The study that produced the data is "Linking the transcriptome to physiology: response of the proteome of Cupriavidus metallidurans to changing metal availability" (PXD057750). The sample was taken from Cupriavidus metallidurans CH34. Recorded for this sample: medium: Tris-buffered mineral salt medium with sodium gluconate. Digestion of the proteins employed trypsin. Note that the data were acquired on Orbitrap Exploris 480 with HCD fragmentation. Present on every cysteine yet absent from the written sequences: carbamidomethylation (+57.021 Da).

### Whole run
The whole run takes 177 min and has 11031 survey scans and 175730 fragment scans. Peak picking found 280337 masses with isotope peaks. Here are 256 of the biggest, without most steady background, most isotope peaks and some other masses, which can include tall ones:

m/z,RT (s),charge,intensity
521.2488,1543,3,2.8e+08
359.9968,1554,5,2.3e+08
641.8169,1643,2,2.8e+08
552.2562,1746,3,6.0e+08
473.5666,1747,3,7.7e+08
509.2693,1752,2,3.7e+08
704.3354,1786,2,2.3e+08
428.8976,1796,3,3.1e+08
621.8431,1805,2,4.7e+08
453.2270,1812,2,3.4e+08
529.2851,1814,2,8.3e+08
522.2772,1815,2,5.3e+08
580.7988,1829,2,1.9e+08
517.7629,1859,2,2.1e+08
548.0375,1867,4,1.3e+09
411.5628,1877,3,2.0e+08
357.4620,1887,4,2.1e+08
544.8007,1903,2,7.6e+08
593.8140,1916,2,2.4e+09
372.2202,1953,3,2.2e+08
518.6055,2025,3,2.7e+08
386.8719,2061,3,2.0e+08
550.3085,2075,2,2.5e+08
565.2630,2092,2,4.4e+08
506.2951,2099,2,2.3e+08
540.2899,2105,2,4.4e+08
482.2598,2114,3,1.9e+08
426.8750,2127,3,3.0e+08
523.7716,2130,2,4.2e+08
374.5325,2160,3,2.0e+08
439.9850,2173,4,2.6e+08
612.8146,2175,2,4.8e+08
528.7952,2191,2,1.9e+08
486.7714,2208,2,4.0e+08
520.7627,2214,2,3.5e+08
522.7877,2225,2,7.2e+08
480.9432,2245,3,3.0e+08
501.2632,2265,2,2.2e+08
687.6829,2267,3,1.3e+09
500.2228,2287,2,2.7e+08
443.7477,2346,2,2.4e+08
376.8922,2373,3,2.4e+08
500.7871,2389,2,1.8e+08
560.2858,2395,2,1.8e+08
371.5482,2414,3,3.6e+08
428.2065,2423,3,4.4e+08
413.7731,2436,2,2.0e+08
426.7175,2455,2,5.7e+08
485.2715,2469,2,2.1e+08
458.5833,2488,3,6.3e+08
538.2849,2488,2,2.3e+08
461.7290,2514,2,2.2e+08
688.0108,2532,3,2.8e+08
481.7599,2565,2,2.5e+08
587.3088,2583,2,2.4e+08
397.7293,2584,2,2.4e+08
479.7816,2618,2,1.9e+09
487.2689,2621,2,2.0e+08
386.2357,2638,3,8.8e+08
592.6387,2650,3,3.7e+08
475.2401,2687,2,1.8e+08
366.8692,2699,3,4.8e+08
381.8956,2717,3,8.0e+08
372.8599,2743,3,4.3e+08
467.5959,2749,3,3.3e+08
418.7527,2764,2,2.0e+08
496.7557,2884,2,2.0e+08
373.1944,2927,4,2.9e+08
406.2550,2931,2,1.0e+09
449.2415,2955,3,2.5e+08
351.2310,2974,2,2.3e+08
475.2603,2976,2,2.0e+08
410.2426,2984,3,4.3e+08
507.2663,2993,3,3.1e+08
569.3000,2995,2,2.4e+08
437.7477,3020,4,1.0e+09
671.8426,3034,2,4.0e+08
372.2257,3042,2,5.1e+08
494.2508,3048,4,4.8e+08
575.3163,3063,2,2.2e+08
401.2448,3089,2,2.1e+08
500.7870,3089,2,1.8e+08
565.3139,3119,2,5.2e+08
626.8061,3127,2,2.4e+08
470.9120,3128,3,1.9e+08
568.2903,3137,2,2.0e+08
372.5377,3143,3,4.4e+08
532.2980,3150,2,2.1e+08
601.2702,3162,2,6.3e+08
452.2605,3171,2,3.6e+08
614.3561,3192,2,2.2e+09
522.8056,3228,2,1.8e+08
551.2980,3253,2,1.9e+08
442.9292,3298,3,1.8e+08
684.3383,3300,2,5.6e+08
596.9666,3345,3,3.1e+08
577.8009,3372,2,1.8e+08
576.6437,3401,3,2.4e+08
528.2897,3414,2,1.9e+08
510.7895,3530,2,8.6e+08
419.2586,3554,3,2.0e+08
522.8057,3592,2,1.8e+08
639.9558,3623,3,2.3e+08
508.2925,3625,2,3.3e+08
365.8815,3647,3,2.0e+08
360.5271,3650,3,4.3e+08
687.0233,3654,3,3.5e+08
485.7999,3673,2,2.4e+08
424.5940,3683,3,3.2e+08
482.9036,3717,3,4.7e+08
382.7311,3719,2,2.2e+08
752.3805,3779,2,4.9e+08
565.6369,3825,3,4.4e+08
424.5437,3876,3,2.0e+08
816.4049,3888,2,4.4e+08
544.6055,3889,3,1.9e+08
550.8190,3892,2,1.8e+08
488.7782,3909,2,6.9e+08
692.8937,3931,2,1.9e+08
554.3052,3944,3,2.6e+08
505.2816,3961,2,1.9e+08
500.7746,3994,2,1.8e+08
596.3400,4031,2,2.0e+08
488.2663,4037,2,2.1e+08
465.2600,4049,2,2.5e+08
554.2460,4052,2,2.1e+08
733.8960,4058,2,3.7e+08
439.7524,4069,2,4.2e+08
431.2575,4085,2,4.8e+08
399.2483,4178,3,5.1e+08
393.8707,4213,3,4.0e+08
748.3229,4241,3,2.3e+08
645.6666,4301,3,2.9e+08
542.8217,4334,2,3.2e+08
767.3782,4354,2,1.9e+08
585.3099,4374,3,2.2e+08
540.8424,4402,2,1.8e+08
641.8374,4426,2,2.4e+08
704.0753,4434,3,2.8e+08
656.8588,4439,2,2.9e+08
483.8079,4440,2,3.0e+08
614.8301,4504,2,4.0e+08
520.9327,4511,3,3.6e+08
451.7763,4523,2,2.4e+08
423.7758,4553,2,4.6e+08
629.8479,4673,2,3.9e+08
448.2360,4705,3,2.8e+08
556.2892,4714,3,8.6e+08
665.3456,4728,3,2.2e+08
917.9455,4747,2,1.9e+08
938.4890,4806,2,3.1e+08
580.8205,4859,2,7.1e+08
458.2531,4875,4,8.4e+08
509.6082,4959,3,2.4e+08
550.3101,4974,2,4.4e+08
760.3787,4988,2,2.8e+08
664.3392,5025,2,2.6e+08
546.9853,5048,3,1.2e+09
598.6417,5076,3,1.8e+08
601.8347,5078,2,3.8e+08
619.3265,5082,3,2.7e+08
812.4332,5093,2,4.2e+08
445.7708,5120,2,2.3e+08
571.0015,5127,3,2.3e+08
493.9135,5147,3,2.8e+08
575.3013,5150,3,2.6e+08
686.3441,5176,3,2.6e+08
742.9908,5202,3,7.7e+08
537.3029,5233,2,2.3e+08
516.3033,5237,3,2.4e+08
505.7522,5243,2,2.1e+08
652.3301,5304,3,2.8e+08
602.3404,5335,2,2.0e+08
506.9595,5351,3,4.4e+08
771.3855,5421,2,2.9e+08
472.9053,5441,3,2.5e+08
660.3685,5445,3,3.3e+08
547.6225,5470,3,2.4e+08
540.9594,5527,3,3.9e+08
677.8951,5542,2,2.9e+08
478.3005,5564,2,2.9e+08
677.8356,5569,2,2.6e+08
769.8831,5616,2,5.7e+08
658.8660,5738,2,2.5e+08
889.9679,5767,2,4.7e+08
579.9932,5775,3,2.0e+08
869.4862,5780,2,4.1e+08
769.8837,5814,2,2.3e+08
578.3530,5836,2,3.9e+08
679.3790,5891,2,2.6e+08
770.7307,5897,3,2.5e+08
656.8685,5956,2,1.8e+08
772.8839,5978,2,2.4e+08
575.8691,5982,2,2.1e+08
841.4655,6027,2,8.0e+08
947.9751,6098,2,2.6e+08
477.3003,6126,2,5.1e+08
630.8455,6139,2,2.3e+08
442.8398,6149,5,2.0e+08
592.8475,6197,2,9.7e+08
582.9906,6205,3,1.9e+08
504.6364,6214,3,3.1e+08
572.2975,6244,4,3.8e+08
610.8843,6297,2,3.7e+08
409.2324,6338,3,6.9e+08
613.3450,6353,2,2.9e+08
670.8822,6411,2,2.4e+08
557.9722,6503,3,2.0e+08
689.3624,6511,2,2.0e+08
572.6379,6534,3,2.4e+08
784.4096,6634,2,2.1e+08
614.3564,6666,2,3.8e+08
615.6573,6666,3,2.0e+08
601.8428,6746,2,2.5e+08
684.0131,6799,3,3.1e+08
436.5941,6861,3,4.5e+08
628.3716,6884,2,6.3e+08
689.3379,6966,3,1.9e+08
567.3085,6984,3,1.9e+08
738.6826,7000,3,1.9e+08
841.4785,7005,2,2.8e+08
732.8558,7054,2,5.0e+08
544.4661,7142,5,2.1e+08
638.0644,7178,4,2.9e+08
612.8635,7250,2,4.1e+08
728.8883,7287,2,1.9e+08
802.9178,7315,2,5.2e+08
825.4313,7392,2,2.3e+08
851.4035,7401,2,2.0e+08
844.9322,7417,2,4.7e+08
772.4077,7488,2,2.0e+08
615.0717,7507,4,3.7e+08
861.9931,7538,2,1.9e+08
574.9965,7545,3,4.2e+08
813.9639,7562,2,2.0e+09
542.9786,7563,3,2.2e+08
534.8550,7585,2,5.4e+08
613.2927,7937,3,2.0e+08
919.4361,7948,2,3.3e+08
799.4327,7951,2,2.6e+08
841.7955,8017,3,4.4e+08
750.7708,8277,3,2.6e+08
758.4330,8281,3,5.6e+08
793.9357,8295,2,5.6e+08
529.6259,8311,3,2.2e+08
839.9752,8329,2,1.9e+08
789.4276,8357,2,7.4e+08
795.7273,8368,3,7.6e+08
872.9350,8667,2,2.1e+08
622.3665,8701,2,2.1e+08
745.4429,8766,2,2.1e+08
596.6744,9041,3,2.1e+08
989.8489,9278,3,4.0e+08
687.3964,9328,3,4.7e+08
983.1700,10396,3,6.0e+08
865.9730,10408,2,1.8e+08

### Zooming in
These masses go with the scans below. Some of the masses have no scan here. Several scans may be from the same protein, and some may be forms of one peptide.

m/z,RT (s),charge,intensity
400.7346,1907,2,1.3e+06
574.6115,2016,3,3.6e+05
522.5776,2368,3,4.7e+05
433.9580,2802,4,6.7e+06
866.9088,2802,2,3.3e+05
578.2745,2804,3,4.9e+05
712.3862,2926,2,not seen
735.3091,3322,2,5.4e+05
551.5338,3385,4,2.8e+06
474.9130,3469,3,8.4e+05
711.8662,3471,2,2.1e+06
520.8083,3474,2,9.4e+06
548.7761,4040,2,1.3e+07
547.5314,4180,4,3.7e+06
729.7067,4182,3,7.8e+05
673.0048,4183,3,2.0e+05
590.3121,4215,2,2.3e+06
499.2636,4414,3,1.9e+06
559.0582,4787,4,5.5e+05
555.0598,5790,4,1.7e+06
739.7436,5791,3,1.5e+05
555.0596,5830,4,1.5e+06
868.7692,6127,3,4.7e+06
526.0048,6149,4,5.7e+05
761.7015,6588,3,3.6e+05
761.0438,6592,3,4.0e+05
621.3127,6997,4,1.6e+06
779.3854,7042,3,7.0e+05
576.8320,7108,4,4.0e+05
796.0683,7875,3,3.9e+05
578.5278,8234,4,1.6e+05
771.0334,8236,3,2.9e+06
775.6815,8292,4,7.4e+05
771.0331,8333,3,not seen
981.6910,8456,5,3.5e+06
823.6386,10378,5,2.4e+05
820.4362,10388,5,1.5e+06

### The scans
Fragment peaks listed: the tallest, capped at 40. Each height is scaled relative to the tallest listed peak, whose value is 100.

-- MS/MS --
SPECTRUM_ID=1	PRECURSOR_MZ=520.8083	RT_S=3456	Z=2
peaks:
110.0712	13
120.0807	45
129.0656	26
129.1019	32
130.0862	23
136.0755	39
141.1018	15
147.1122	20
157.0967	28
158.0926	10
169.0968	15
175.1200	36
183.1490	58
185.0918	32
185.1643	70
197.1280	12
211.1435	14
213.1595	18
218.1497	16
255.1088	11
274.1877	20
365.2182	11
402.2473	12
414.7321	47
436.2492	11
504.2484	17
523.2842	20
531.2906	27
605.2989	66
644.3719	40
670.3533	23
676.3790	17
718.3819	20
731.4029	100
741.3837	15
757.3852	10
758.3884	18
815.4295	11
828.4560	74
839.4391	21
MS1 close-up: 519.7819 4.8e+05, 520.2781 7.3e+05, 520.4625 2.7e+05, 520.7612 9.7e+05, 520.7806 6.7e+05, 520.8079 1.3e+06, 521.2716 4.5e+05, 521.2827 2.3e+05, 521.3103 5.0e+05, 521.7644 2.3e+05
Candidates:
1. LVPSIEQVR | high
Fragment matches: y1 +R 175.1200 | y2 +V 274.1877 | y3 +Q 402.2473 | y4 +E 531.2906 | y5 +I 644.3719 | y6 +S 731.4029 | y7 +P 828.4560 | y7 2+ 414.7321 | b2 +LV 213.1595 | y1-NH3 158.0926 | a2 185.1643 | int. PS-CO 157.0967 | int. PS 185.0918 | int. VP 197.1280

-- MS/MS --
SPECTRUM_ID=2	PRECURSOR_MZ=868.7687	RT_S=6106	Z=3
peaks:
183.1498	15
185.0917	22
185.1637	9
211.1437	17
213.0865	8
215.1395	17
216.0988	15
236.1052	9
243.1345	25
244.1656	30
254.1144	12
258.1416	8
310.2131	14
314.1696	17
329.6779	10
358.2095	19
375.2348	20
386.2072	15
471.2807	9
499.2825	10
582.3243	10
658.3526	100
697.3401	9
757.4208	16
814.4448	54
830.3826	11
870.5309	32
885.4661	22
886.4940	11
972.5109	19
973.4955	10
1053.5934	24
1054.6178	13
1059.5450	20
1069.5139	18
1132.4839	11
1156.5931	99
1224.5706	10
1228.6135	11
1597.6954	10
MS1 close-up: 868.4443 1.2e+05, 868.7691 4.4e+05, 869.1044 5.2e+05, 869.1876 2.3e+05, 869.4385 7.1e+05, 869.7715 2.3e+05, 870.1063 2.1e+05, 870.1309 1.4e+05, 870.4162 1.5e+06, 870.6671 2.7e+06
Candidates:
1. AGSGLLTFADTTQNAPSSAGVPADVTR | fairly high
Fragment matches: y3 +VTR 375.2348 | y6 +PAD 658.3526 | y6 2+ 329.6779 | y7 +V 757.4208 | y8 +G 814.4448 | y9 +A 885.4661 | y10 +S 972.5109 | y11 +S 1059.5450 | y12 +P 1156.5931 | b3 +AGS 216.0988 | b5 +GL 386.2072 | b6 +L 499.2825 | y3-NH3 358.2095 | b7-H2O 582.3243 | int. PS 185.0917 | int. LT 215.1395

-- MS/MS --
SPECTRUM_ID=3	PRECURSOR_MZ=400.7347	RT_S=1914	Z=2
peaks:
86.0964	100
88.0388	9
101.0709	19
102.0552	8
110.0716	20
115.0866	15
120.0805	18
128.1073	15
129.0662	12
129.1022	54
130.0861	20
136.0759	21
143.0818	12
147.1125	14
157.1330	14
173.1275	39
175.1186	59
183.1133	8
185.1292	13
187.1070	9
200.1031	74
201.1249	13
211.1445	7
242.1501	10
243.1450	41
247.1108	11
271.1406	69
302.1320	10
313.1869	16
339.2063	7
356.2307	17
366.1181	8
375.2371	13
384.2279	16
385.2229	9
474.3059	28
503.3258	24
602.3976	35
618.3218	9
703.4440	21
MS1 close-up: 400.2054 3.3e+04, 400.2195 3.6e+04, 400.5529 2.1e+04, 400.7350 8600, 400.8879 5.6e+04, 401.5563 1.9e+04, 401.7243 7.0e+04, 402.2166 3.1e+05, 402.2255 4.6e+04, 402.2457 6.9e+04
Candidates: unknown

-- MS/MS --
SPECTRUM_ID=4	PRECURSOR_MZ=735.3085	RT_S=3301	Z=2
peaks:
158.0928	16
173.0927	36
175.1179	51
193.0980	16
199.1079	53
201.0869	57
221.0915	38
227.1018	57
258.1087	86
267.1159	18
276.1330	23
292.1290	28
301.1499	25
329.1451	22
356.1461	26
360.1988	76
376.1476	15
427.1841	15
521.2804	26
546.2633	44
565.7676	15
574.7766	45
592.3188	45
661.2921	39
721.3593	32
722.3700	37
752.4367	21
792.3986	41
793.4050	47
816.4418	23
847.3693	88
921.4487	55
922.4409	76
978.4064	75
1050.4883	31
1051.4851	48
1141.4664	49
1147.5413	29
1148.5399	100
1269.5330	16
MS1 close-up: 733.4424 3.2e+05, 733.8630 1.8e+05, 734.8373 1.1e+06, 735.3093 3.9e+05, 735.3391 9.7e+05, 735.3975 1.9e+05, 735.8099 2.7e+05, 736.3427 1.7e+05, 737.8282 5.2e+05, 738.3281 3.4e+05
Candidates:
1. AEGAYMWDADGQR | high
Fragment matches: y1 +R 175.1179 | y3 +GQ 360.1988 | y5 +AD 546.2633 | y6 +D 661.2921 | y7 +W 847.3693 | y8 +M 978.4064 | y9 +Y 1141.4664 | y11 +GA 1269.5330 | b2 +AE 201.0869 | b3 +G 258.1087 | b4 +A 329.1451 | y1-NH3 158.0928 | a2 173.0927 | a4 301.1499 | int. GAY 292.1290
Apparently also in the isolation window: YGTPEEAEAAGFAR, 2+, precursor 734.84. Ions: b2 221.0915 | y5 521.2804 | y6 592.3188 | y7 721.3593 | y8 792.3986 | y9 921.4487 | y10 1050.4883 | y11 1147.5413

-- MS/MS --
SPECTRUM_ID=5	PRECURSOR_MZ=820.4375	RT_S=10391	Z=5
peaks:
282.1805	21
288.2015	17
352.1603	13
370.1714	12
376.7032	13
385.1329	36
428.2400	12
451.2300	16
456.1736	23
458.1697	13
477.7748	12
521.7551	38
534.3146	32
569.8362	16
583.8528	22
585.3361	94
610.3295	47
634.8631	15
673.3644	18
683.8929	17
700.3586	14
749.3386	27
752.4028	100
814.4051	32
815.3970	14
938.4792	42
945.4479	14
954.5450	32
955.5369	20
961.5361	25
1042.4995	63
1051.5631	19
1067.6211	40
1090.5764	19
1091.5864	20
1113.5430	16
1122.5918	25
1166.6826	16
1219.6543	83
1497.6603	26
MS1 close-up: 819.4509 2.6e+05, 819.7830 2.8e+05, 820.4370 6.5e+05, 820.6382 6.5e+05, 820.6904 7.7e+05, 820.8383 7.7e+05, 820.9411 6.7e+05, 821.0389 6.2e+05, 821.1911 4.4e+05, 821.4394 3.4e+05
Candidates:
1. VPEHPIPLALVAELGQPLISATLQLPGDDAPMNDPAEIR | fairly high
Fragment matches: y2 +IR 288.2015 | y5 +PAE 585.3361 | y6 +D 700.3586 | y7 +N 814.4051 | y8 +M 945.4479 | y9 +P 1042.4995 | y9 2+ 521.7551 | y10 +A 1113.5430 | y14 1497.6603 | y14 2+ 749.3386 | b6 673.3644 | b9 +PLA 954.5450 | b9 2+ 477.7748 | b10 +L 1067.6211 | b10 2+ 534.3146 | b11 +V 1166.6826 | b11 2+ 583.8528 | b13 2+ +AE 683.8929 | b7-H2O 752.4028 | b7-H2O 2+ 376.7032 | int. PLA 282.1805 | int. PGDD 385.1329 | int. PGDDA 456.1736 | int. PMND 458.1697

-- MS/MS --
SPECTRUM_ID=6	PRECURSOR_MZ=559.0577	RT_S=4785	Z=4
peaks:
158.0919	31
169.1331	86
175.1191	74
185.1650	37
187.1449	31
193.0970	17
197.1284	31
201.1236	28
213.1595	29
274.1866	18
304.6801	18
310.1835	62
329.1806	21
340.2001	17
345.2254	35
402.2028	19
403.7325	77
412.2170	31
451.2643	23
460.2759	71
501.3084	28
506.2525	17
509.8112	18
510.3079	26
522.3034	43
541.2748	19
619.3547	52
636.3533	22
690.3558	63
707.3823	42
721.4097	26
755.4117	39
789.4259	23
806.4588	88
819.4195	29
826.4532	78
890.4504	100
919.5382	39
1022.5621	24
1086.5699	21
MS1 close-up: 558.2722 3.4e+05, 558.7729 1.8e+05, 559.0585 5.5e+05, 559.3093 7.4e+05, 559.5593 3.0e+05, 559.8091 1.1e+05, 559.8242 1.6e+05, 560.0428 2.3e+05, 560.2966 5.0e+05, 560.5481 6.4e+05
Candidates:
1. HKGEIAAVIVEPVAGNM(ox)NLVR | high
Fragment matches: y1 +R 175.1191 | y2 +V 274.1866 | y4 +NL 501.3084 | y7 +GNM(ox) 819.4195 | y8 +A 890.4504 | y10 +PV 1086.5699 | b6 636.3533 | b7 +A 707.3823 | b8 +V 806.4588 | b8 2+ 403.7325 | b9 +I 919.5382 | b9 2+ 460.2759 | b10 2+ +V 509.8112 | b10 3+ 340.2001 | y1-NH3 158.0919 | y14-NH3 2+ 755.4117 | y16-NH3 2+ 826.4532 | b7-NH3 690.3558 | b8-NH3 789.4259 | b9-H2O 2+ 451.2643 | int. PV-CO 169.1331 | int. VI-CO 185.1650 | int. PV 197.1284 | int. VI 213.1595

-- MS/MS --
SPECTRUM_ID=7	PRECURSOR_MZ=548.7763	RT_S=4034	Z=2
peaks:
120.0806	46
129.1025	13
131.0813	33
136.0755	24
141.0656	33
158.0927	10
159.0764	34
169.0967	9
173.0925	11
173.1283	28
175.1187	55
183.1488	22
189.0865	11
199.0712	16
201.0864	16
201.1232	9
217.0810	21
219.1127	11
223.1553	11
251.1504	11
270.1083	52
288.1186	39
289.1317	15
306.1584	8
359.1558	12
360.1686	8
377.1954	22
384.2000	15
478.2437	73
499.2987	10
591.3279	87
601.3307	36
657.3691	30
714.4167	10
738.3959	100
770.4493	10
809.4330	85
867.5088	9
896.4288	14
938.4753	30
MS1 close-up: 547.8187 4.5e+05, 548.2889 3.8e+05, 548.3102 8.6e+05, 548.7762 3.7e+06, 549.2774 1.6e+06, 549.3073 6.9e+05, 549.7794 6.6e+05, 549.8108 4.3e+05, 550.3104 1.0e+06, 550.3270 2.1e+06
Candidates:
1. ASEAFLTAMR | high
Fragment matches: y1 +R 175.1187 | y2 +M 306.1584 | y3 +A 377.1954 | y4 +T 478.2437 | y5 +L 591.3279 | y6 +F 738.3959 | y7 +A 809.4330 | y8 +E 938.4753 | b2 +AS 159.0764 | b3 +E 288.1186 | b4 +A 359.1558 | y1-NH3 158.0927 | y2-NH3 289.1317 | y3-NH3 360.1686 | b2-H2O 141.0656 | b3-H2O 270.1083 | a2 131.0813 | int. TA 173.0925 | int. SE-CO 189.0865 | int. SE-H2O 199.0712 | int. EA 201.0864 | int. SE 217.0810 | int. AF 219.1127 | immonium F 120.0806

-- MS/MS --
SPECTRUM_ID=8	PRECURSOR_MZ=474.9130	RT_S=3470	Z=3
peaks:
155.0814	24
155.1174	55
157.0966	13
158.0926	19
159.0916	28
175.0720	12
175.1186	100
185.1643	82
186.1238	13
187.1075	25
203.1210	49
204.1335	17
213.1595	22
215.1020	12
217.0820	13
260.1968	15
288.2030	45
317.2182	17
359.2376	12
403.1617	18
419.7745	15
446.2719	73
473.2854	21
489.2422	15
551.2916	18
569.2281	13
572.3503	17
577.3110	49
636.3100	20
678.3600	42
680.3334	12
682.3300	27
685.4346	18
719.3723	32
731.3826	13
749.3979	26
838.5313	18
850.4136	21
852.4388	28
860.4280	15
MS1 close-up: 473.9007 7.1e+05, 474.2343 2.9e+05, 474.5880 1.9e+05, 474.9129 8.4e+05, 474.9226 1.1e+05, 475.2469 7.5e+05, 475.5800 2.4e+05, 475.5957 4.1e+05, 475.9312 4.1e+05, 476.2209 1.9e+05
Candidates:
1. LVSSGTEATMSALR | high
Fragment matches: y1 +R 175.1186 | y2 +L 288.2030 | y3 +A 359.2376 | y4 +S 446.2719 | y5 +M 577.3110 | y6 +T 678.3600 | y7 +A 749.3979 | b2 +LV 213.1595 | y1-NH3 158.0926 | y7-H2O 731.3826 | y8-H2O 860.4280 | a2 185.1643 | int. SS 175.0720 | int. VS 187.1075

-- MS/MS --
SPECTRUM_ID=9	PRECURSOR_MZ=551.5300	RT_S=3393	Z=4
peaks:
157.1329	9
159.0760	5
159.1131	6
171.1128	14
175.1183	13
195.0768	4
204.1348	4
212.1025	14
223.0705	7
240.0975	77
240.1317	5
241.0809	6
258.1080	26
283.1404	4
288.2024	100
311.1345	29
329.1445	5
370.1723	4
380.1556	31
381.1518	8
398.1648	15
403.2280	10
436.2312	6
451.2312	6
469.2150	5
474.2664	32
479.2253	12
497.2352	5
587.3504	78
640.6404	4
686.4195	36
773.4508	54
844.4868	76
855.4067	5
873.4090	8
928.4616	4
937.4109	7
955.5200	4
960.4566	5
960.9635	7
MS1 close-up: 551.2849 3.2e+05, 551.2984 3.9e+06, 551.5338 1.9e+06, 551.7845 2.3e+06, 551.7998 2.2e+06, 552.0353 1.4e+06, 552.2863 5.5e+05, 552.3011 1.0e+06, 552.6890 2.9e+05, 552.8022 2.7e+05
Candidates:
1. VALGGAQAHYGIKPDM(ox)TCLGK | fairly high
Fragment matches: y2 +GK 204.1348 | y3 2+ +L 159.1131 | y8 937.4109 | y8 2+ 469.2150 | y18 2+ 960.4566 | y18 3+ 640.6404 | b2 +VA 171.1128 | y8-CH4SO 873.4090 | y18-CH4SO 2+ 928.4616 | y18 2+ 13C 960.9635
Apparently also in the isolation window: EQASVIADIR, 2+, precursor 551.30. Ions: y1 175.1183 | b2 258.1080 | y2 288.2024 | b3 329.1445 | y3 403.2280 | y4 474.2664 | y5 587.3504 | y6 686.4195 | y7 773.4508 | y8 844.4868

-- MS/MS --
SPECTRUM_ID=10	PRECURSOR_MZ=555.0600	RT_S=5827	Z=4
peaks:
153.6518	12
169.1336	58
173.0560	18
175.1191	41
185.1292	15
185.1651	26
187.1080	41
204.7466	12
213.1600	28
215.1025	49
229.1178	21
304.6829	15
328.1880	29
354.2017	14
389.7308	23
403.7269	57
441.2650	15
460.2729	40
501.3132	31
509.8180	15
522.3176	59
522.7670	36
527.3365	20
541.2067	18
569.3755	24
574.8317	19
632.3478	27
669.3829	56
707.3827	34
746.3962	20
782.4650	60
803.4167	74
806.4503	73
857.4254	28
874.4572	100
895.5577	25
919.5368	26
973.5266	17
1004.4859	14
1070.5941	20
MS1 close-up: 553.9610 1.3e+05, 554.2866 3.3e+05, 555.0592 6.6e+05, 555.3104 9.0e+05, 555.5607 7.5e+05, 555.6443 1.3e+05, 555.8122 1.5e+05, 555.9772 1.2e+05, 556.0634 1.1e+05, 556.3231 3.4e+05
Against scan 6, the neutral mass is about 15.99 Da lighter. Recurring here: that scan's b7, b8, b8 2+, b9, b9 2+, y1 and y4. Shifted by that mass: that scan's y7 to 803.4167, y8 to 874.4572.
Candidates:
1. HKGEIAAVIVEPVAGNMNLVR | high
Fragment matches: y1 +R 175.1191 | y4 +NLV 501.3132 | y5 +M 632.3478 | y6 +N 746.3962 | y7 +G 803.4167 | y8 +A 874.4572 | y9 +V 973.5266 | b7 707.3827 | b8 +V 806.4503 | b8 2+ 403.7269 | b9 +I 919.5368 | b9 2+ 460.2729 | y8-NH3 857.4254 | int. IA 185.1292 | int. VI-CO 185.1651 | int. VI 213.1600 | int. VE 229.1178

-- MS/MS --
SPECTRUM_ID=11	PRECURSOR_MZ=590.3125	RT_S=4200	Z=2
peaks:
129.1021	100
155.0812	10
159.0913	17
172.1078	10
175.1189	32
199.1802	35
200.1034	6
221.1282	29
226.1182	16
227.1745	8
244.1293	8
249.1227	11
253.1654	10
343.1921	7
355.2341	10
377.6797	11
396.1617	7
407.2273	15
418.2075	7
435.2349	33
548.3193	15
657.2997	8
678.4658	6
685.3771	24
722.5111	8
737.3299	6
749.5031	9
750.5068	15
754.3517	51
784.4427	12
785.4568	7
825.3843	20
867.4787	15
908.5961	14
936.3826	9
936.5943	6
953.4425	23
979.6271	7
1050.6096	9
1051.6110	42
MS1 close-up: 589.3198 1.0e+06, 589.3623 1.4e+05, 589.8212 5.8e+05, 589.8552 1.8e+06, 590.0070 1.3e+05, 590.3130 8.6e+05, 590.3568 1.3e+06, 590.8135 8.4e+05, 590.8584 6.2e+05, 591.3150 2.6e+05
Candidates:
1. LIQAPGFYDR | high
Fragment matches: y1 +R 175.1189 | y5 657.2997 | y6 +P 754.3517 | y6 2+ 377.6797 | y7 +A 825.3843 | y8 +Q 953.4425 | b2 +LI 227.1745 | b3 +Q 355.2341 | y6-NH3 737.3299 | a2 199.1802 | int. APG 226.1182

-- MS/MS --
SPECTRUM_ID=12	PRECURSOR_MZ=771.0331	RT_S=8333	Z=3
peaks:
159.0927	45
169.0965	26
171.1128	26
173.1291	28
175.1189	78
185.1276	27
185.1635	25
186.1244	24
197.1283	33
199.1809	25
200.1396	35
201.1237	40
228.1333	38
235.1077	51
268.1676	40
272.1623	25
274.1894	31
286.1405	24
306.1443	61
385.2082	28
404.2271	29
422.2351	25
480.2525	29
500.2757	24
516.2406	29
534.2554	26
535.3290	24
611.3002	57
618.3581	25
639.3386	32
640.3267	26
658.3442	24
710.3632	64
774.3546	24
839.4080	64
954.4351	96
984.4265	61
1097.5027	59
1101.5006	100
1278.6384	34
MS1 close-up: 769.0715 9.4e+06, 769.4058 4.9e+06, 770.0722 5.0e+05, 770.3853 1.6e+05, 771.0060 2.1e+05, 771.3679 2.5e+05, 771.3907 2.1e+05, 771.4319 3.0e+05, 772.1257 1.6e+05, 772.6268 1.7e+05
Candidates:
1. NLCSEHGSVLIFDEVMTGFR | high
Fragment matches: y1 +R 175.1189 | y4 +TGF 480.2525 | y5 +M 611.3002 | y6 +V 710.3632 | y7 +E 839.4080 | y8 +D 954.4351 | y9 +F 1101.5006 | b2 +NL 228.1333 | b9 984.4265 | b10 +L 1097.5027 | a2 200.1396 | int. TGF 306.1443

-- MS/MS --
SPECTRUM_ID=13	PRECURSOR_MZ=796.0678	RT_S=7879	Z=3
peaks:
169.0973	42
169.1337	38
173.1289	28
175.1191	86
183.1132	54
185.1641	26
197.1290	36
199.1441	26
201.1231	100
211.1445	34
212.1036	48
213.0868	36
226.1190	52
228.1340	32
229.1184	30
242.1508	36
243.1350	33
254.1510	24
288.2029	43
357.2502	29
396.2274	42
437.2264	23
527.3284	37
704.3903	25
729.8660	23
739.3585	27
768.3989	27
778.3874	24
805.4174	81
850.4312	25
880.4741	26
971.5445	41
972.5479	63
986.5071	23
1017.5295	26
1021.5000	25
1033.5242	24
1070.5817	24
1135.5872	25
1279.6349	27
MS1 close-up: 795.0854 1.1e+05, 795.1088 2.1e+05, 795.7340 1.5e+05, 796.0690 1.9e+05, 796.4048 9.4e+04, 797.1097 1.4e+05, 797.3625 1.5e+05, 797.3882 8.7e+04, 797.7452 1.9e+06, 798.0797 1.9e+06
Candidates: unknown

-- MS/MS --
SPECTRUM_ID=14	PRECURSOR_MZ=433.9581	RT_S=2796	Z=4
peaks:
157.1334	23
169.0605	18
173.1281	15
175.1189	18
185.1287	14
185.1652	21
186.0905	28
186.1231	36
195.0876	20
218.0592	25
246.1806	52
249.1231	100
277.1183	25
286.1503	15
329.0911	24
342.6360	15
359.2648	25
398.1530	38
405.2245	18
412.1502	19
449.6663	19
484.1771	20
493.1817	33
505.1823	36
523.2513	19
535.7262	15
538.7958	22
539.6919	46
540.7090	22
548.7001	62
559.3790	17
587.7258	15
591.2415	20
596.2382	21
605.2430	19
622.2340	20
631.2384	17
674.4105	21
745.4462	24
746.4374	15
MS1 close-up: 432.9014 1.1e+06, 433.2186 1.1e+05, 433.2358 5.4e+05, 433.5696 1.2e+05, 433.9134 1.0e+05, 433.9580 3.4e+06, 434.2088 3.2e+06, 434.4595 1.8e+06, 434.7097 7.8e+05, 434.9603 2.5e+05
Candidates:
1. FEGCYHGHADSLLVK | high
Fragment matches: y2 +VK 246.1806 | y3 +L 359.2648 | y5 +SL 559.3790 | y6 +D 674.4105 | y7 +A 745.4462 | y10 2+ +HGH 538.7958 | b2 +FE 277.1183 | b10 2+ 587.7258 | b11 2+ +S 631.2384 | b11-H2O 2+ 622.2340 | a2 249.1231

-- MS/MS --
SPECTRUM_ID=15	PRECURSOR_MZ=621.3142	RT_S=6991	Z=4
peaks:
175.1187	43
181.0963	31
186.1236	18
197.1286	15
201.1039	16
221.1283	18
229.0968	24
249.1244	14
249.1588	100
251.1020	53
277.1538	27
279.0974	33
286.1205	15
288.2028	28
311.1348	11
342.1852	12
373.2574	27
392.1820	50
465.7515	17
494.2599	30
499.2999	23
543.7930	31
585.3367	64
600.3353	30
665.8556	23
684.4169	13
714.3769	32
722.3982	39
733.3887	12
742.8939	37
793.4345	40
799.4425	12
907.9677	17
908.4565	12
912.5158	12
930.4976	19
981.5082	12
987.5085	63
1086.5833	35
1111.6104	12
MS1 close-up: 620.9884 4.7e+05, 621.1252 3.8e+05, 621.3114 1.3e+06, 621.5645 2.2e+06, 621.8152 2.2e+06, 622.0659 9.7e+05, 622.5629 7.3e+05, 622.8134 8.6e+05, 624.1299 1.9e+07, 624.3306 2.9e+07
Candidates:
1. YIDYIGSWGPMIVGHAHPDVVR | high
Fragment matches: y1 +R 175.1187 | y3 +VV 373.2574 | y5 +PD 585.3367 | y6 +H 722.3982 | y7 +A 793.4345 | y8 +H 930.4976 | y8 2+ 465.7515 | y9 +G 987.5085 | y9 2+ 494.2599 | y10 +V 1086.5833 | y10 2+ 543.7930 | y11 2+ +I 600.3353 | y12 2+ +M 665.8556 | y13 2+ +P 714.3769 | y14 2+ +G 742.8939 | y17 2+ +GSW 907.9677 | b2 +YI 277.1538 | b3 +D 392.1820 | a2 249.1588 | int. DY-CO 251.1020 | int. DY 279.0974 | int. GPM 286.1205 | int. PMI 342.1852

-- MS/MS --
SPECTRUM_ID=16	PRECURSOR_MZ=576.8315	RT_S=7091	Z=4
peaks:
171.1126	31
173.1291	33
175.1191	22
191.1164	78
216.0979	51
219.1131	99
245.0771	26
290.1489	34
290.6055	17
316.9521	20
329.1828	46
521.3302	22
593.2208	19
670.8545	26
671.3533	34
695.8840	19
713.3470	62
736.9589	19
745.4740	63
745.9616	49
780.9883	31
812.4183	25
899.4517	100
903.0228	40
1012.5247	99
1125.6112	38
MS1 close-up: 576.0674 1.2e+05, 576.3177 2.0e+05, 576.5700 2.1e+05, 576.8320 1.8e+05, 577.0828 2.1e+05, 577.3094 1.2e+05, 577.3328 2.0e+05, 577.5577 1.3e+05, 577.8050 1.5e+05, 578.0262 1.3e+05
Candidates: no reliable match
Part of the spectrum fits: FAAVSQLLSVTHNWR, 3+, precursor 576.98. Ions: y1 175.1191 | b2 219.1131 | b3 290.1489 | y5 713.3470 | y6 812.4183 | y7 899.4517 | y9 1125.6112

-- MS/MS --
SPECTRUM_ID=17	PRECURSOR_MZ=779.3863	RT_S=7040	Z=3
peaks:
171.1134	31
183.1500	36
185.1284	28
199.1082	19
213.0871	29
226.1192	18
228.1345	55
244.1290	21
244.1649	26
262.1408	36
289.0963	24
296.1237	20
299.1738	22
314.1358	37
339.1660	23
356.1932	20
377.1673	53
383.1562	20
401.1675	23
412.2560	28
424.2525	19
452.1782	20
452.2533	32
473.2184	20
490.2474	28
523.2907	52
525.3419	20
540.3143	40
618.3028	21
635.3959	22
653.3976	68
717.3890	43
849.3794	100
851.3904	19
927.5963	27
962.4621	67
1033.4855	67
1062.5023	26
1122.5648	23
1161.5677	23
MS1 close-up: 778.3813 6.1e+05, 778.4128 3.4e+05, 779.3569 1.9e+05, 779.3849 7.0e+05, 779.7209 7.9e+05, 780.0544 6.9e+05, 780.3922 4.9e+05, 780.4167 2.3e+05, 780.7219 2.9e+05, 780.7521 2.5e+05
Candidates:
1. QGGLIALPTDSSYALACQIDDK | fairly high
Fragment matches: y2 +DK 262.1408 | y3 +D 377.1673 | y4 +I 490.2474 | y5 +Q 618.3028 | y7 +AC 849.3794 | y8 +L 962.4621 | b4 356.1932 | b6 +IA 540.3143 | b7 +L 653.3976 | y2-H2O 244.1290 | y4-NH3 473.2184 | b4-NH3 339.1660 | b5-NH3 452.2533 | b6-NH3 523.2907 | b7-H2O 635.3959 | int. GL 171.1134 | int. IA 185.1284 | int. PT 199.1082 | int. GGL 228.1345 | int. CQ 289.0963 | int. PTD-H2O 296.1237 | int. PTD 314.1358 | int. PTDS 401.1675

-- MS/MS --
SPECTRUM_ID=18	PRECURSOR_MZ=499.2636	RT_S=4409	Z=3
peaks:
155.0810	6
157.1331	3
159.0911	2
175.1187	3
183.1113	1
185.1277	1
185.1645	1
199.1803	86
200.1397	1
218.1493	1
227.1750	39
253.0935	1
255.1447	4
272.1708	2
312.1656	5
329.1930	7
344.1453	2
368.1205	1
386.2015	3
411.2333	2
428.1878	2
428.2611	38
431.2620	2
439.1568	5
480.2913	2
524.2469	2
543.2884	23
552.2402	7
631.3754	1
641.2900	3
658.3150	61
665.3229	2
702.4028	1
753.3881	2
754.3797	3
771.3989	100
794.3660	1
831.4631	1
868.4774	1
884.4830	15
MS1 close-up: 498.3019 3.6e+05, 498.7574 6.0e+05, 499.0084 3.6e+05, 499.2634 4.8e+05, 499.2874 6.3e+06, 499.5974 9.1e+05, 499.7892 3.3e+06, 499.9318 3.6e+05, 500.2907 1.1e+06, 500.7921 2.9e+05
Candidates:
1. HDDAIIEATVAAAAK | fairly high
Fragment matches: y2 +AK 218.1493 | y5 +AAA 431.2620 | y7 +TV 631.3754 | y9 +EA 831.4631 | b2 +HD 253.0935 | b3 +D 368.1205 | b4 +A 439.1568 | b5 +I 552.2402 | b6 +I 665.3229 | b7 +E 794.3660 | y2-H2O 200.1397 | a5 524.2469

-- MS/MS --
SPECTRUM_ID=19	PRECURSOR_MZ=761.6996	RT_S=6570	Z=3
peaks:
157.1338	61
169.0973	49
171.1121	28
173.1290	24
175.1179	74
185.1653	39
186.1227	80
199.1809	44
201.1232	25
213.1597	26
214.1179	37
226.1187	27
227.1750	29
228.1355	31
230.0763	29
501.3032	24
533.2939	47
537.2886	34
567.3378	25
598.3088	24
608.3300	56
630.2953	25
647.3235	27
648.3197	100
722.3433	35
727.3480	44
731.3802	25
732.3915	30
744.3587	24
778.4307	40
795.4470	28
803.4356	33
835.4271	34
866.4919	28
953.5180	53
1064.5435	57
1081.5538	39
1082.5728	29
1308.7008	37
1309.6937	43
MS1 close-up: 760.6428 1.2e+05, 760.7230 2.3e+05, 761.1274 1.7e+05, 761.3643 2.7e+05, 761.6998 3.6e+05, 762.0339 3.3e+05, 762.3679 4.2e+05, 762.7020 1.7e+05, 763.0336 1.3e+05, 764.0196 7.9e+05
Candidates:
1. HTM(ox)VLEYNN(deam)VTQLEEAFAR as its M+1 isotope | very low
2. HTM(ox)VLEYN(deam)NVTQLEEAFAR as its M+1 isotope | very low
Fragment matches, assuming the first: y1 +R 175.1179 | y6 722.3433 | y7 +L 835.4271 | y9 +TQ 1064.5435 | b5 598.3088 | b6 +E 727.3480

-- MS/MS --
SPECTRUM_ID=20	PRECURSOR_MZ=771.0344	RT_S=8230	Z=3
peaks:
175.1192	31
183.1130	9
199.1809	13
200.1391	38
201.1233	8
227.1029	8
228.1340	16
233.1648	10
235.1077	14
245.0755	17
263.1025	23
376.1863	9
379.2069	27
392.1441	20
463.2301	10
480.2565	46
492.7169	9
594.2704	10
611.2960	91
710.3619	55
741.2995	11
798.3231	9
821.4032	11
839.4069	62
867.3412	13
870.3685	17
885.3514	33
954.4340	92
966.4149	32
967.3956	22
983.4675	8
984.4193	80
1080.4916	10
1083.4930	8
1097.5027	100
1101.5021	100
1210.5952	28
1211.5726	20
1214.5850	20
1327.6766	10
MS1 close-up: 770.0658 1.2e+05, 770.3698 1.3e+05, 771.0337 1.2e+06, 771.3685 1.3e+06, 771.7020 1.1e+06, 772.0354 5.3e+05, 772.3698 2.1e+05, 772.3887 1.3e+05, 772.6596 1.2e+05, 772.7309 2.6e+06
The same precursor as scan 12, but 2 min earlier. Recurring here: that scan's b10, y1, y4, y5, y6, y7, y8 and y9.
Candidates:
1. NLCSEHGSVLIFDEVMTGFR | high
Fragment matches: y1 +R 175.1192 | y3 +GF 379.2069 | y4 +T 480.2565 | y5 +M 611.2960 | y6 +V 710.3619 | y7 +E 839.4069 | y8 +D 954.4340 | y9 +F 1101.5021 | y10 +I 1214.5850 | y11 +L 1327.6766 | b2 +NL 228.1340 | b6 741.2995 | b7 +G 798.3231 | b8 +S 885.3514 | b9 +V 984.4193 | b9 2+ 492.7169 | b10 +L 1097.5027 | b11 +I 1210.5952 | y4-NH3 463.2301 | y5-NH3 594.2704 | y7-H2O 821.4032 | y9-H2O 1083.4930 | b8-H2O 867.3412 | b9-H2O 966.4149 | b9-NH3 967.3956 | a2 200.1391 | int. FD-CO 235.1077 | int. DE 245.0755 | int. FD 263.1025 | int. IFD 376.1863 | int. FDE 392.1441

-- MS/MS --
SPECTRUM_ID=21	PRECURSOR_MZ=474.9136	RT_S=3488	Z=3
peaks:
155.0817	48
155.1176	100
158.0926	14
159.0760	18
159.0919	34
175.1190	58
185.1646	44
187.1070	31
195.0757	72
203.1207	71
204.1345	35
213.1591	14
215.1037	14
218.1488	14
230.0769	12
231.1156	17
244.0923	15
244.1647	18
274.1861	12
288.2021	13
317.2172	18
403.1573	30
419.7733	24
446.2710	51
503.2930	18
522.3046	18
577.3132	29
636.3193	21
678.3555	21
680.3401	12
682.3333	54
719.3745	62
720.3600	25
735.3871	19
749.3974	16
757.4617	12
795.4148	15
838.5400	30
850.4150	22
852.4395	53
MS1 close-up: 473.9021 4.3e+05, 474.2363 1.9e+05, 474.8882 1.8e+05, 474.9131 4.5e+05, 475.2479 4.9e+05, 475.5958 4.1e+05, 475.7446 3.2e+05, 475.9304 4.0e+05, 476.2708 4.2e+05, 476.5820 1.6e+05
Same precursor as scan 8 and at about the same time. The peaks in common include that scan's b2, y1, y2, y4, y5, y6 and y7.
Candidates:
1. LVSSGTEATMSALR | high
Fragment matches: y1 +R 175.1190 | y2 +L 288.2021 | y4 +SA 446.2710 | y5 +M 577.3132 | y6 +T 678.3555 | y7 +A 749.3974 | b2 +LV 213.1591 | y1-NH3 158.0926 | a2 185.1646

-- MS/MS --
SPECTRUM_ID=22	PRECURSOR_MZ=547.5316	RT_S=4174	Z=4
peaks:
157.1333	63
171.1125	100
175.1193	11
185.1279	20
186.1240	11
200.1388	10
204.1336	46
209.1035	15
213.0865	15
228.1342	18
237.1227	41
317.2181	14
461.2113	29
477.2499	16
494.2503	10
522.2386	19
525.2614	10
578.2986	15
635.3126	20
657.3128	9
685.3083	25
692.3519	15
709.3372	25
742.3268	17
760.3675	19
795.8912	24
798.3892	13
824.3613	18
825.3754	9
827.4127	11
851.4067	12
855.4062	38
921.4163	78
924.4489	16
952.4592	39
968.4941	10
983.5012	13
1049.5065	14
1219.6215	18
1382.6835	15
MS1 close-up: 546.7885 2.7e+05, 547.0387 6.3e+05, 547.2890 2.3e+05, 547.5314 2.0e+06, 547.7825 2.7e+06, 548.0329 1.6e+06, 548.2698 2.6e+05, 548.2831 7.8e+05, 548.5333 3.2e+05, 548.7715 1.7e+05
Relative to scan 9, the neutral mass is about 15.99 Da lighter. Shared peaks include that scan's b2 and y2. Shifted by that mass, divided by the ion's charge: scan 9's y8 to 921.4163, y8 2+ to 461.2113, y18 2+ to 952.4592, y18 3+ to 635.3126.
Candidates:
1. VALGGAQAHYGIKPDMTCLGK | high
Fragment matches: y2 +GK 204.1336 | y3 +L 317.2181 | y4 +C 477.2499 | y5 +T 578.2986 | y6 +M 709.3372 | y7 +D 824.3613 | y8 +P 921.4163 | y8 2+ 461.2113 | y9 +K 1049.5065 | y9 2+ 525.2614 | y11 +GI 1219.6215 | y12 +Y 1382.6835 | y13 2+ +H 760.3675 | y14 2+ +A 795.8912 | y18 2+ 952.4592 | y18 3+ 635.3126 | b2 +VA 171.1125 | b10 968.4941 | y2-H2O 186.1240 | y15-NH3 2+ 851.4067 | b19-H2O 2+ 983.5012 | int. AL-CO 157.1333 | int. AL 185.1279 | int. AH 209.1035 | int. PD 213.0865 | int. LGG 228.1342

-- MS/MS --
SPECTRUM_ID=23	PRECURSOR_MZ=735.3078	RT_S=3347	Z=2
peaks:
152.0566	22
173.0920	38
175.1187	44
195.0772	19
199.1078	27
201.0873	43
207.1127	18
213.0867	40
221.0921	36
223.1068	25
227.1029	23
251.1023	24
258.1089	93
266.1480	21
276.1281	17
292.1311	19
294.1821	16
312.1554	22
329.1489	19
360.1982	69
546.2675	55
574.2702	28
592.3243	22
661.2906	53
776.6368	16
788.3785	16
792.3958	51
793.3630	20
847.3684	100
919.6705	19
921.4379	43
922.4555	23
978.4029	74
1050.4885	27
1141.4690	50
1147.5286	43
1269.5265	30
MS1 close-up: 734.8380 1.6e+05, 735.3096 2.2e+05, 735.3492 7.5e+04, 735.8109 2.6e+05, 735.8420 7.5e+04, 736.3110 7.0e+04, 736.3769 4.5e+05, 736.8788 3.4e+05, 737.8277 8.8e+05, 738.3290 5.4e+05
The same precursor as scan 4. The peaks in common include scan 4's y1, y3, y5, y6, y7, y8, y9 and y11.
Candidates:
1. AEGAYMWDADGQR | high
Fragment matches: y1 +R 175.1187 | y3 +GQ 360.1982 | y5 +AD 546.2675 | y6 +D 661.2906 | y7 +W 847.3684 | y8 +M 978.4029 | y9 +Y 1141.4690 | y11 +GA 1269.5265 | b2 +AE 201.0873 | b3 +G 258.1089 | b4 +A 329.1489 | a2 173.0920 | int. GAY 292.1311

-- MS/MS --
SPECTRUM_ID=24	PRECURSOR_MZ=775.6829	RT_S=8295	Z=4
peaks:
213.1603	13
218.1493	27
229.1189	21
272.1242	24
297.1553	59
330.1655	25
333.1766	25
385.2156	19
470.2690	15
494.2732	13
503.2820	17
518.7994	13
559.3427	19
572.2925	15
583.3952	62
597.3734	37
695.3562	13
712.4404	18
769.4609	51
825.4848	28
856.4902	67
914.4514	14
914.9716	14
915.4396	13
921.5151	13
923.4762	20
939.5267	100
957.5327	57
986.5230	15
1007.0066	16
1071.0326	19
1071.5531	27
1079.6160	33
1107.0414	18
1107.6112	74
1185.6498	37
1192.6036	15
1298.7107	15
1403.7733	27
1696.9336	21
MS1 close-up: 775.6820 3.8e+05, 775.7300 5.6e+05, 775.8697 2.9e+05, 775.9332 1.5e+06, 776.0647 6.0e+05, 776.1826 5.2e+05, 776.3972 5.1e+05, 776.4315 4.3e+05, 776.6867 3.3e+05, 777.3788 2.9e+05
Candidates:
1. RLDLVIDGGPAPAQPTTVIDLTSGEPVLVR | fairly high
Fragment matches: y5 583.3952 | y6 +E 712.4404 | y7 +G 769.4609 | y8 +S 856.4902 | y9 +T 957.5327 | y11 +DL 1185.6498 | y12 +I 1298.7107 | y16 1696.9336 | b3 +RLD 385.2156 | b5 +LV 597.3734 | b7 +ID 825.4848 | b9 +GG 939.5267 | b9 2+ 470.2690 | b10 2+ +P 518.7994 | b11 +A 1107.6112 | b14 +PAQ 1403.7733 | b9-H2O 921.5151 | a11 1079.6160 | int. LV 213.1603 | int. LD 229.1189 | int. PAQ 297.1553 | int. DLT 330.1655

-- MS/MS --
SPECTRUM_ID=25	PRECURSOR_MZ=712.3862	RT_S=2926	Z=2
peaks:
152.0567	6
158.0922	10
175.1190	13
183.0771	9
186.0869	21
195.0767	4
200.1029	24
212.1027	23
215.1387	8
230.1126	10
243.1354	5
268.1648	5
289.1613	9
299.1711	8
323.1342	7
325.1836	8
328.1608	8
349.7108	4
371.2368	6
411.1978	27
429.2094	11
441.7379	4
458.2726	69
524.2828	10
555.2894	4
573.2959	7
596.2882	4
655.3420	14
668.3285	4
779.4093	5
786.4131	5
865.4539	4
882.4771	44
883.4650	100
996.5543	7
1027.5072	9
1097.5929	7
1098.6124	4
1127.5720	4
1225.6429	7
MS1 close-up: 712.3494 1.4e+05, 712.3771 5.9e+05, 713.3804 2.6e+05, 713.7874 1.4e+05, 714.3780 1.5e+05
Candidates:
1. AQQTIPGGVNSPVR | high
Fragment matches: y1 +R 175.1190 | y3 +PV 371.2368 | y4 +S 458.2726 | y9 882.4771 | y9 2+ 441.7379 | b2 +AQ 200.1029 | b3 +Q 328.1608 | b4 +T 429.2094 | y1-NH3 158.0922 | y5-NH3 555.2894 | y9-NH3 865.4539 | b2-NH3 183.0771 | b4-H2O 411.1978 | b5-H2O 524.2828 | int. PGG 212.1027 | int. TI 215.1387 | int. QT 230.1126 | int. IPG 268.1648

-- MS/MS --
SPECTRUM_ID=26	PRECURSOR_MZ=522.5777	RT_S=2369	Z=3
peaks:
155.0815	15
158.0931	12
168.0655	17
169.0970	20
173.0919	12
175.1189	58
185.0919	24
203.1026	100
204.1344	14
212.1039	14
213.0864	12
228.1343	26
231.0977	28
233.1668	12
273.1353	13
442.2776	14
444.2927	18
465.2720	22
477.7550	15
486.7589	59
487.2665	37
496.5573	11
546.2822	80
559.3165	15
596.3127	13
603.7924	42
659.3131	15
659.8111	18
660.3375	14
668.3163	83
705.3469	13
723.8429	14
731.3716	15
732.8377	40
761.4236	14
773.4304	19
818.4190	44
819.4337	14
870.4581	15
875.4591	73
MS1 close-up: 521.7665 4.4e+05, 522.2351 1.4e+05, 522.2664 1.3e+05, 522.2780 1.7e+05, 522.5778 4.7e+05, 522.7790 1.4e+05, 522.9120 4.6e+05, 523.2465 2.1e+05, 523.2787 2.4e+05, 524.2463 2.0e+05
Candidates:
1. TEEDGFREDAQLR | high
Fragment matches: y1 +R 175.1189 | y6 731.3716 | y9 2+ +GFR 546.2822 | y10 2+ +D 603.7924 | y11 2+ +E 668.3163 | y12 2+ +E 732.8377 | b2 +TE 231.0977 | y1-NH3 158.0931 | y11-H2O 2+ 659.3131 | b2-H2O 213.0864 | a2 203.1026 | y11-H2O 2+ 13C 659.8111

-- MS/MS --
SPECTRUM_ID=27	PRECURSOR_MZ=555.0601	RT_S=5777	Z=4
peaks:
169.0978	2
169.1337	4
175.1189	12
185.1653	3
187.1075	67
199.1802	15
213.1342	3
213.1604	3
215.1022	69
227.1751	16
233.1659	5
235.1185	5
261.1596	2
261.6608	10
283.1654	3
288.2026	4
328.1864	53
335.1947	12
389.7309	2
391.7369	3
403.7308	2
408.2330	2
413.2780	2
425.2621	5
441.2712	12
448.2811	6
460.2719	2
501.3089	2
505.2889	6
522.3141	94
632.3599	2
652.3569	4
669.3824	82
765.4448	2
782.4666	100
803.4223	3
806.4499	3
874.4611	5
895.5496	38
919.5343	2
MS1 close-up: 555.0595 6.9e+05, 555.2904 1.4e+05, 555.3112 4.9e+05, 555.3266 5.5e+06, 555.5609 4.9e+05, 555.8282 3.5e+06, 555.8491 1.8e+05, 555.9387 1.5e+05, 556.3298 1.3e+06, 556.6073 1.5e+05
The same precursor as scan 10. The peaks in common include that scan's b8 2+, b9, b9 2+, y1, y4, y5, y7 and y8.
Candidates:
1. HKGEIAAVIVEPVAGNMNLVR | fairly high
Fragment matches: y1 +R 175.1189 | y4 +NLV 501.3089 | y5 +M 632.3599 | y7 +GN 803.4223 | y8 +A 874.4611 | b8 806.4499 | b8 2+ 403.7308 | b9 +I 919.5343 | b9 2+ 460.2719

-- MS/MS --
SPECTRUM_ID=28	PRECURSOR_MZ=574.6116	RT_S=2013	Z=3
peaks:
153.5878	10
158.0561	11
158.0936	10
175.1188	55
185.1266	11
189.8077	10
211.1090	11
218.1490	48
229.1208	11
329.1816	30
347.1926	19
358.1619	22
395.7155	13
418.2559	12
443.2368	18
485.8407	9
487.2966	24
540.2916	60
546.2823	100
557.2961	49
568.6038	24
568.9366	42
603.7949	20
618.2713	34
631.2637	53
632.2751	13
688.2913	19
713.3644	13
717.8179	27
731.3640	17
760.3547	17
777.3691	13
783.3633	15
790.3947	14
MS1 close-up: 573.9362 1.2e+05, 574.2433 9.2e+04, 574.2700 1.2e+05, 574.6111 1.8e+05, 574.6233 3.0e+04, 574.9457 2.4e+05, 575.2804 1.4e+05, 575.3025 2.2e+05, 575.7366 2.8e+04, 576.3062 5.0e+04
Relative to scan 26, this peptide measures about 156.10 Da heavier. The peaks in common include that scan's y1, y6, y9 2+ and y10 2+.
Candidates:
1. RTEEDGFREDAQLR | high
Fragment matches: y1 +R 175.1188 | y4 +AQL 487.2966 | y6 +ED 731.3640 | y9 2+ +GFR 546.2823 | y10 2+ +D 603.7949 | y13 2+ +TEE 783.3633 | b5 631.2637 | b6 +G 688.2913 | b10 2+ 618.2713 | b12 2+ +AQ 717.8179 | y1-NH3 158.0936 | y6-H2O 713.3644 | parent-H2O 3+ 568.6038 | parent-NH3 3+ 568.9366

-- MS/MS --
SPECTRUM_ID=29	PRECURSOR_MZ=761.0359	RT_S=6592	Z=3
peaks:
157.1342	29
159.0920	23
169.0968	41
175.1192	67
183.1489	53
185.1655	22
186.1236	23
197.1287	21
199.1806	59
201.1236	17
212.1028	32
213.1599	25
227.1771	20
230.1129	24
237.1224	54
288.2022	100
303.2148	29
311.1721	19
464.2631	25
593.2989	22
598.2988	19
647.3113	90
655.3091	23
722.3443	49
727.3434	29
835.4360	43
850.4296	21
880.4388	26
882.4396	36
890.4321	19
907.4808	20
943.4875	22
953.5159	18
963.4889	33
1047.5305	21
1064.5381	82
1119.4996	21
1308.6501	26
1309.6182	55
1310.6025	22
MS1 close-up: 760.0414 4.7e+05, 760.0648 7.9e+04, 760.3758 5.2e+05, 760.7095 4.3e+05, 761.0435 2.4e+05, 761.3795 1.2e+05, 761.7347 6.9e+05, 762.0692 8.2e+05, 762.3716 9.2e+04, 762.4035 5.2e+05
Candidates:
1. HTM(ox)VLEYNNVTQLEEAFAR | high
Fragment matches: y1 +R 175.1192 | y4 +AFA 464.2631 | y5 +E 593.2989 | y6 +E 722.3443 | y7 +L 835.4360 | y8 +Q 963.4889 | y9 +T 1064.5381 | b5 598.2988 | b6 +E 727.3434 | y15-NH3 2+ 890.4321

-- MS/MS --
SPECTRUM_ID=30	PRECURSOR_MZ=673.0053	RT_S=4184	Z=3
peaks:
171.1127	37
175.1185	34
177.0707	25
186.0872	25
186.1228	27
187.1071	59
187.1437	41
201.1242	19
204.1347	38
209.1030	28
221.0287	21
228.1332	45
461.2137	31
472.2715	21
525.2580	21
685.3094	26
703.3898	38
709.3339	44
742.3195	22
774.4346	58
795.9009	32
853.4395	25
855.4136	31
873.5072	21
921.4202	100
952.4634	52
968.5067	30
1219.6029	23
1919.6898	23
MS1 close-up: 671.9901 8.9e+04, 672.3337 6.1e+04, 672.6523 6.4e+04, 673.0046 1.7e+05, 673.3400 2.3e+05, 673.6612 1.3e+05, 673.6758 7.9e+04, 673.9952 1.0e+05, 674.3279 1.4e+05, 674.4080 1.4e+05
Against scan 22, the neutral mass is about 170.10 Da lighter. Recurring here: that scan's y2, y6, y8, y8 2+, y9 2+, y11, y14 2+ and y18 2+.
Candidates:
1. LGGAQAHYGIKPDMTCLGK | high
Fragment matches: y2 +GK 204.1347 | y6 709.3339 | y8 +PD 921.4202 | y8 2+ 461.2137 | y9 2+ +K 525.2580 | y11 +GI 1219.6029 | y14 2+ +AHY 795.9009 | y18 2+ 952.4634 | b2 +LG 171.1127 | b3 +G 228.1332 | b9 855.4136 | b10 +I 968.5067 | y2-H2O 186.1228 | y2-NH3 187.1071 | int. GGA 186.0872 | int. AH 209.1030

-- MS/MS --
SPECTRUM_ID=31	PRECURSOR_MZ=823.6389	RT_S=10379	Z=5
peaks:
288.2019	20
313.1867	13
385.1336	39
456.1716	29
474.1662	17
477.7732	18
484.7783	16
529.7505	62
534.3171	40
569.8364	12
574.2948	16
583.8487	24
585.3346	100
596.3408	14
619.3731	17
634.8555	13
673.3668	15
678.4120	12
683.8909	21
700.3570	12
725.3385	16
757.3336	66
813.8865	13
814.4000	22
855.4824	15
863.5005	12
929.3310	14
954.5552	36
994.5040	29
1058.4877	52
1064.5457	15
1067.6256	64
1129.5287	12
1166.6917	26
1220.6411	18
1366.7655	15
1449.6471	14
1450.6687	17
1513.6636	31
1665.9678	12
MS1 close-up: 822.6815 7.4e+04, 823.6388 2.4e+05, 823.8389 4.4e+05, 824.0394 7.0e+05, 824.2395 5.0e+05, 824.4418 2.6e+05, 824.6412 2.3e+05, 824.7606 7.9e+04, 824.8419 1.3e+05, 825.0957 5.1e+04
Compared with scan 5, the neutral mass is about 16.01 Da heavier. The peaks in common include scan 5's b10 2+, b11, b11 2+, b13 2+, y2, y5, y6 and y7. Shifted by that mass, divided by the ion's charge: scan 5's y9 to 1058.4877, y9 2+ to 529.7505, y10 to 1129.5287, y14 to 1513.6636, y14 2+ to 757.3336.
Candidates:
1. VPEHPIPLALVAELGQPLISATLQLPGDDAPM(ox)NDPAEIR | fairly high
Fragment matches: y2 +IR 288.2019 | y5 +PAE 585.3346 | y6 +D 700.3570 | y7 +N 814.4000 | y9 +PM(ox) 1058.4877 | y9 2+ 529.7505 | y10 +A 1129.5287 | y14 1513.6636 | y14 2+ 757.3336 | y15 2+ +L 813.8865 | b6 673.3668 | b9 2+ +PLA 477.7732 | b10 +L 1067.6256 | b10 2+ 534.3171 | b11 +V 1166.6917 | b11 2+ 583.8487 | b12 2+ +A 619.3731 | b13 +E 1366.7655 | b13 2+ 683.8909 | y14-CH4SO 2+ 725.3385 | int. PGDD 385.1336 | int. PGDDA 456.1716 | int. PM(ox)ND 474.1662 | int. PEHPI 574.2948

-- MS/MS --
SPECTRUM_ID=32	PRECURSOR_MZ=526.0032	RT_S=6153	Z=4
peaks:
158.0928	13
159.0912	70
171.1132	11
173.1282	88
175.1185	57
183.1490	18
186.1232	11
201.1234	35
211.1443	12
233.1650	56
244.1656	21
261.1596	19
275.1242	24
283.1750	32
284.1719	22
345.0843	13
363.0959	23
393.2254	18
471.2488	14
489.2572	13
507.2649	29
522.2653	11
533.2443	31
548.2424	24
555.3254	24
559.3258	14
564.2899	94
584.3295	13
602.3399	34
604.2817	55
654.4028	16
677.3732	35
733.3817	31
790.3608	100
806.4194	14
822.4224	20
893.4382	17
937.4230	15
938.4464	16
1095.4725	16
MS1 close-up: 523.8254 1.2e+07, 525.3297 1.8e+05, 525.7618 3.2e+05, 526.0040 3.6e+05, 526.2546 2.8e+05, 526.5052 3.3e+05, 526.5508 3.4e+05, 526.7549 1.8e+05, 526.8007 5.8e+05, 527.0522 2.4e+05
Candidates:
1. HHLTLMCSDLSELGNFAR | high
Fragment matches: y1 +R 175.1185 | y3 +FA 393.2254 | y4 +N 507.2649 | y5 +G 564.2899 | y6 +L 677.3732 | y7 +E 806.4194 | y8 +S 893.4382 | b2 +HH 275.1242 | b4 +LT 489.2572 | b5 +L 602.3399 | b6 +M 733.3817 | b9 +CSD 1095.4725 | b9 2+ 548.2424 | y1-NH3 158.0928 | b4-H2O 471.2488 | b5-H2O 584.3295 | int. CSD-H2O 345.0843 | int. CSD 363.0959

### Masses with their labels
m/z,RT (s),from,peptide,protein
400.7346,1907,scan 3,no label,-
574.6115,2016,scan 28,RTEEDGFREDAQLR,Lipoprotein membrane protein (Q1LSE2)
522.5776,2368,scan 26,TEEDGFREDAQLR,Lipoprotein membrane protein (Q1LSE2)
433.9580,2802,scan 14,FEGCYHGHADSLLVK,hemL
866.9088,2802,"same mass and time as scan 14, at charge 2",FEGCYHGHADSLLVK,hemL
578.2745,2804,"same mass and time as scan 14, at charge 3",FEGCYHGHADSLLVK,hemL
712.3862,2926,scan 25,AQQTIPGGVNSPVR,hemL
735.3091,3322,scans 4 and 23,AEGAYMWDADGQR,hemL
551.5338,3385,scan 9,VALGGAQAHYGIKPDM(ox)TCLGK,hemL
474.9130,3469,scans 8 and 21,LVSSGTEATMSALR,hemL
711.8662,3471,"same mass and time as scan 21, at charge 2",LVSSGTEATMSALR,hemL
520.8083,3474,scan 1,LVPSIEQVR,hemL
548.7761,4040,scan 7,ASEAFLTAMR,hemL
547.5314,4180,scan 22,VALGGAQAHYGIKPDMTCLGK,hemL
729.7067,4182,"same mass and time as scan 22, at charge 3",VALGGAQAHYGIKPDMTCLGK,hemL
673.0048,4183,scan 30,LGGAQAHYGIKPDMTCLGK,hemL
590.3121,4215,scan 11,LIQAPGFYDR,hemL
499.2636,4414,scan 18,HDDAIIEATVAAAAK,hemL
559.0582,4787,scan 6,HKGEIAAVIVEPVAGNM(ox)NLVR,hemL
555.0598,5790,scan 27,HKGEIAAVIVEPVAGNMNLVR,hemL
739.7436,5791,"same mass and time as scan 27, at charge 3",HKGEIAAVIVEPVAGNMNLVR,hemL
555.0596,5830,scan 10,HKGEIAAVIVEPVAGNMNLVR,hemL
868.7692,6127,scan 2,AGSGLLTFADTTQNAPSSAGVPADVTR,hemL
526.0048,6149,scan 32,HHLTLMCSDLSELGNFAR,Translation factor (SUA5) (Q1LPH5)
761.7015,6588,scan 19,HTM(ox)VLEYNN(deam)VTQLEEAFAR as its M+1 isotope (only a guess),"hemL, if the peptide is right"
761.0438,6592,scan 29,HTM(ox)VLEYNNVTQLEEAFAR,hemL
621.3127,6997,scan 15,YIDYIGSWGPMIVGHAHPDVVR,hemL
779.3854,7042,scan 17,QGGLIALPTDSSYALACQIDDK,Translation factor (SUA5) (Q1LPH5)
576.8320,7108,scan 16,no label,-
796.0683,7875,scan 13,no label,-
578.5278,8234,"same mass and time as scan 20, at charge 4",NLCSEHGSVLIFDEVMTGFR,hemL
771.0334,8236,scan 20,NLCSEHGSVLIFDEVMTGFR,hemL
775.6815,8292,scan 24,RLDLVIDGGPAPAQPTTVIDLTSGEPVLVR,Translation factor (SUA5) (Q1LPH5)
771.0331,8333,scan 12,NLCSEHGSVLIFDEVMTGFR,hemL
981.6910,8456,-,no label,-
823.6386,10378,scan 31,VPEHPIPLALVAELGQPLISATLQLPGDDAPM(ox)NDPAEIR,Translation factor (SUA5) (Q1LPH5)
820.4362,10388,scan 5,VPEHPIPLALVAELGQPLISATLQLPGDDAPMNDPAEIR,Translation factor (SUA5) (Q1LPH5)

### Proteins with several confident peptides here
- Scans 1, 2, 4, 6, 7, 8, 9, 10, 11, 12, 14, 15, 18, 20, 21, 22, 23, 25, 27, 29 and 30: 15 peptides of Glutamate-1-semialdehyde 2,1-aminomutase (hemL, Q1LQM3). These scans cover residues 11-24, 39-73, 102-124, 138-270, 319-328 and 411-425 of its 430 residues. Scan 19 may belong here too.
- Scans 5, 17, 24, 31 and 32: 4 peptides of Translation factor (SUA5) (Rmet_1065, Q1LPH5). These scans cover residues 26-47, 63-80, 123-161 and 167-196 of its 215 residues.
- Scans 26 and 28: 2 peptides of Lipoprotein membrane protein (Rmet_0048, Q1LSE2). These scans cover residues 51-64 of its 157 residues.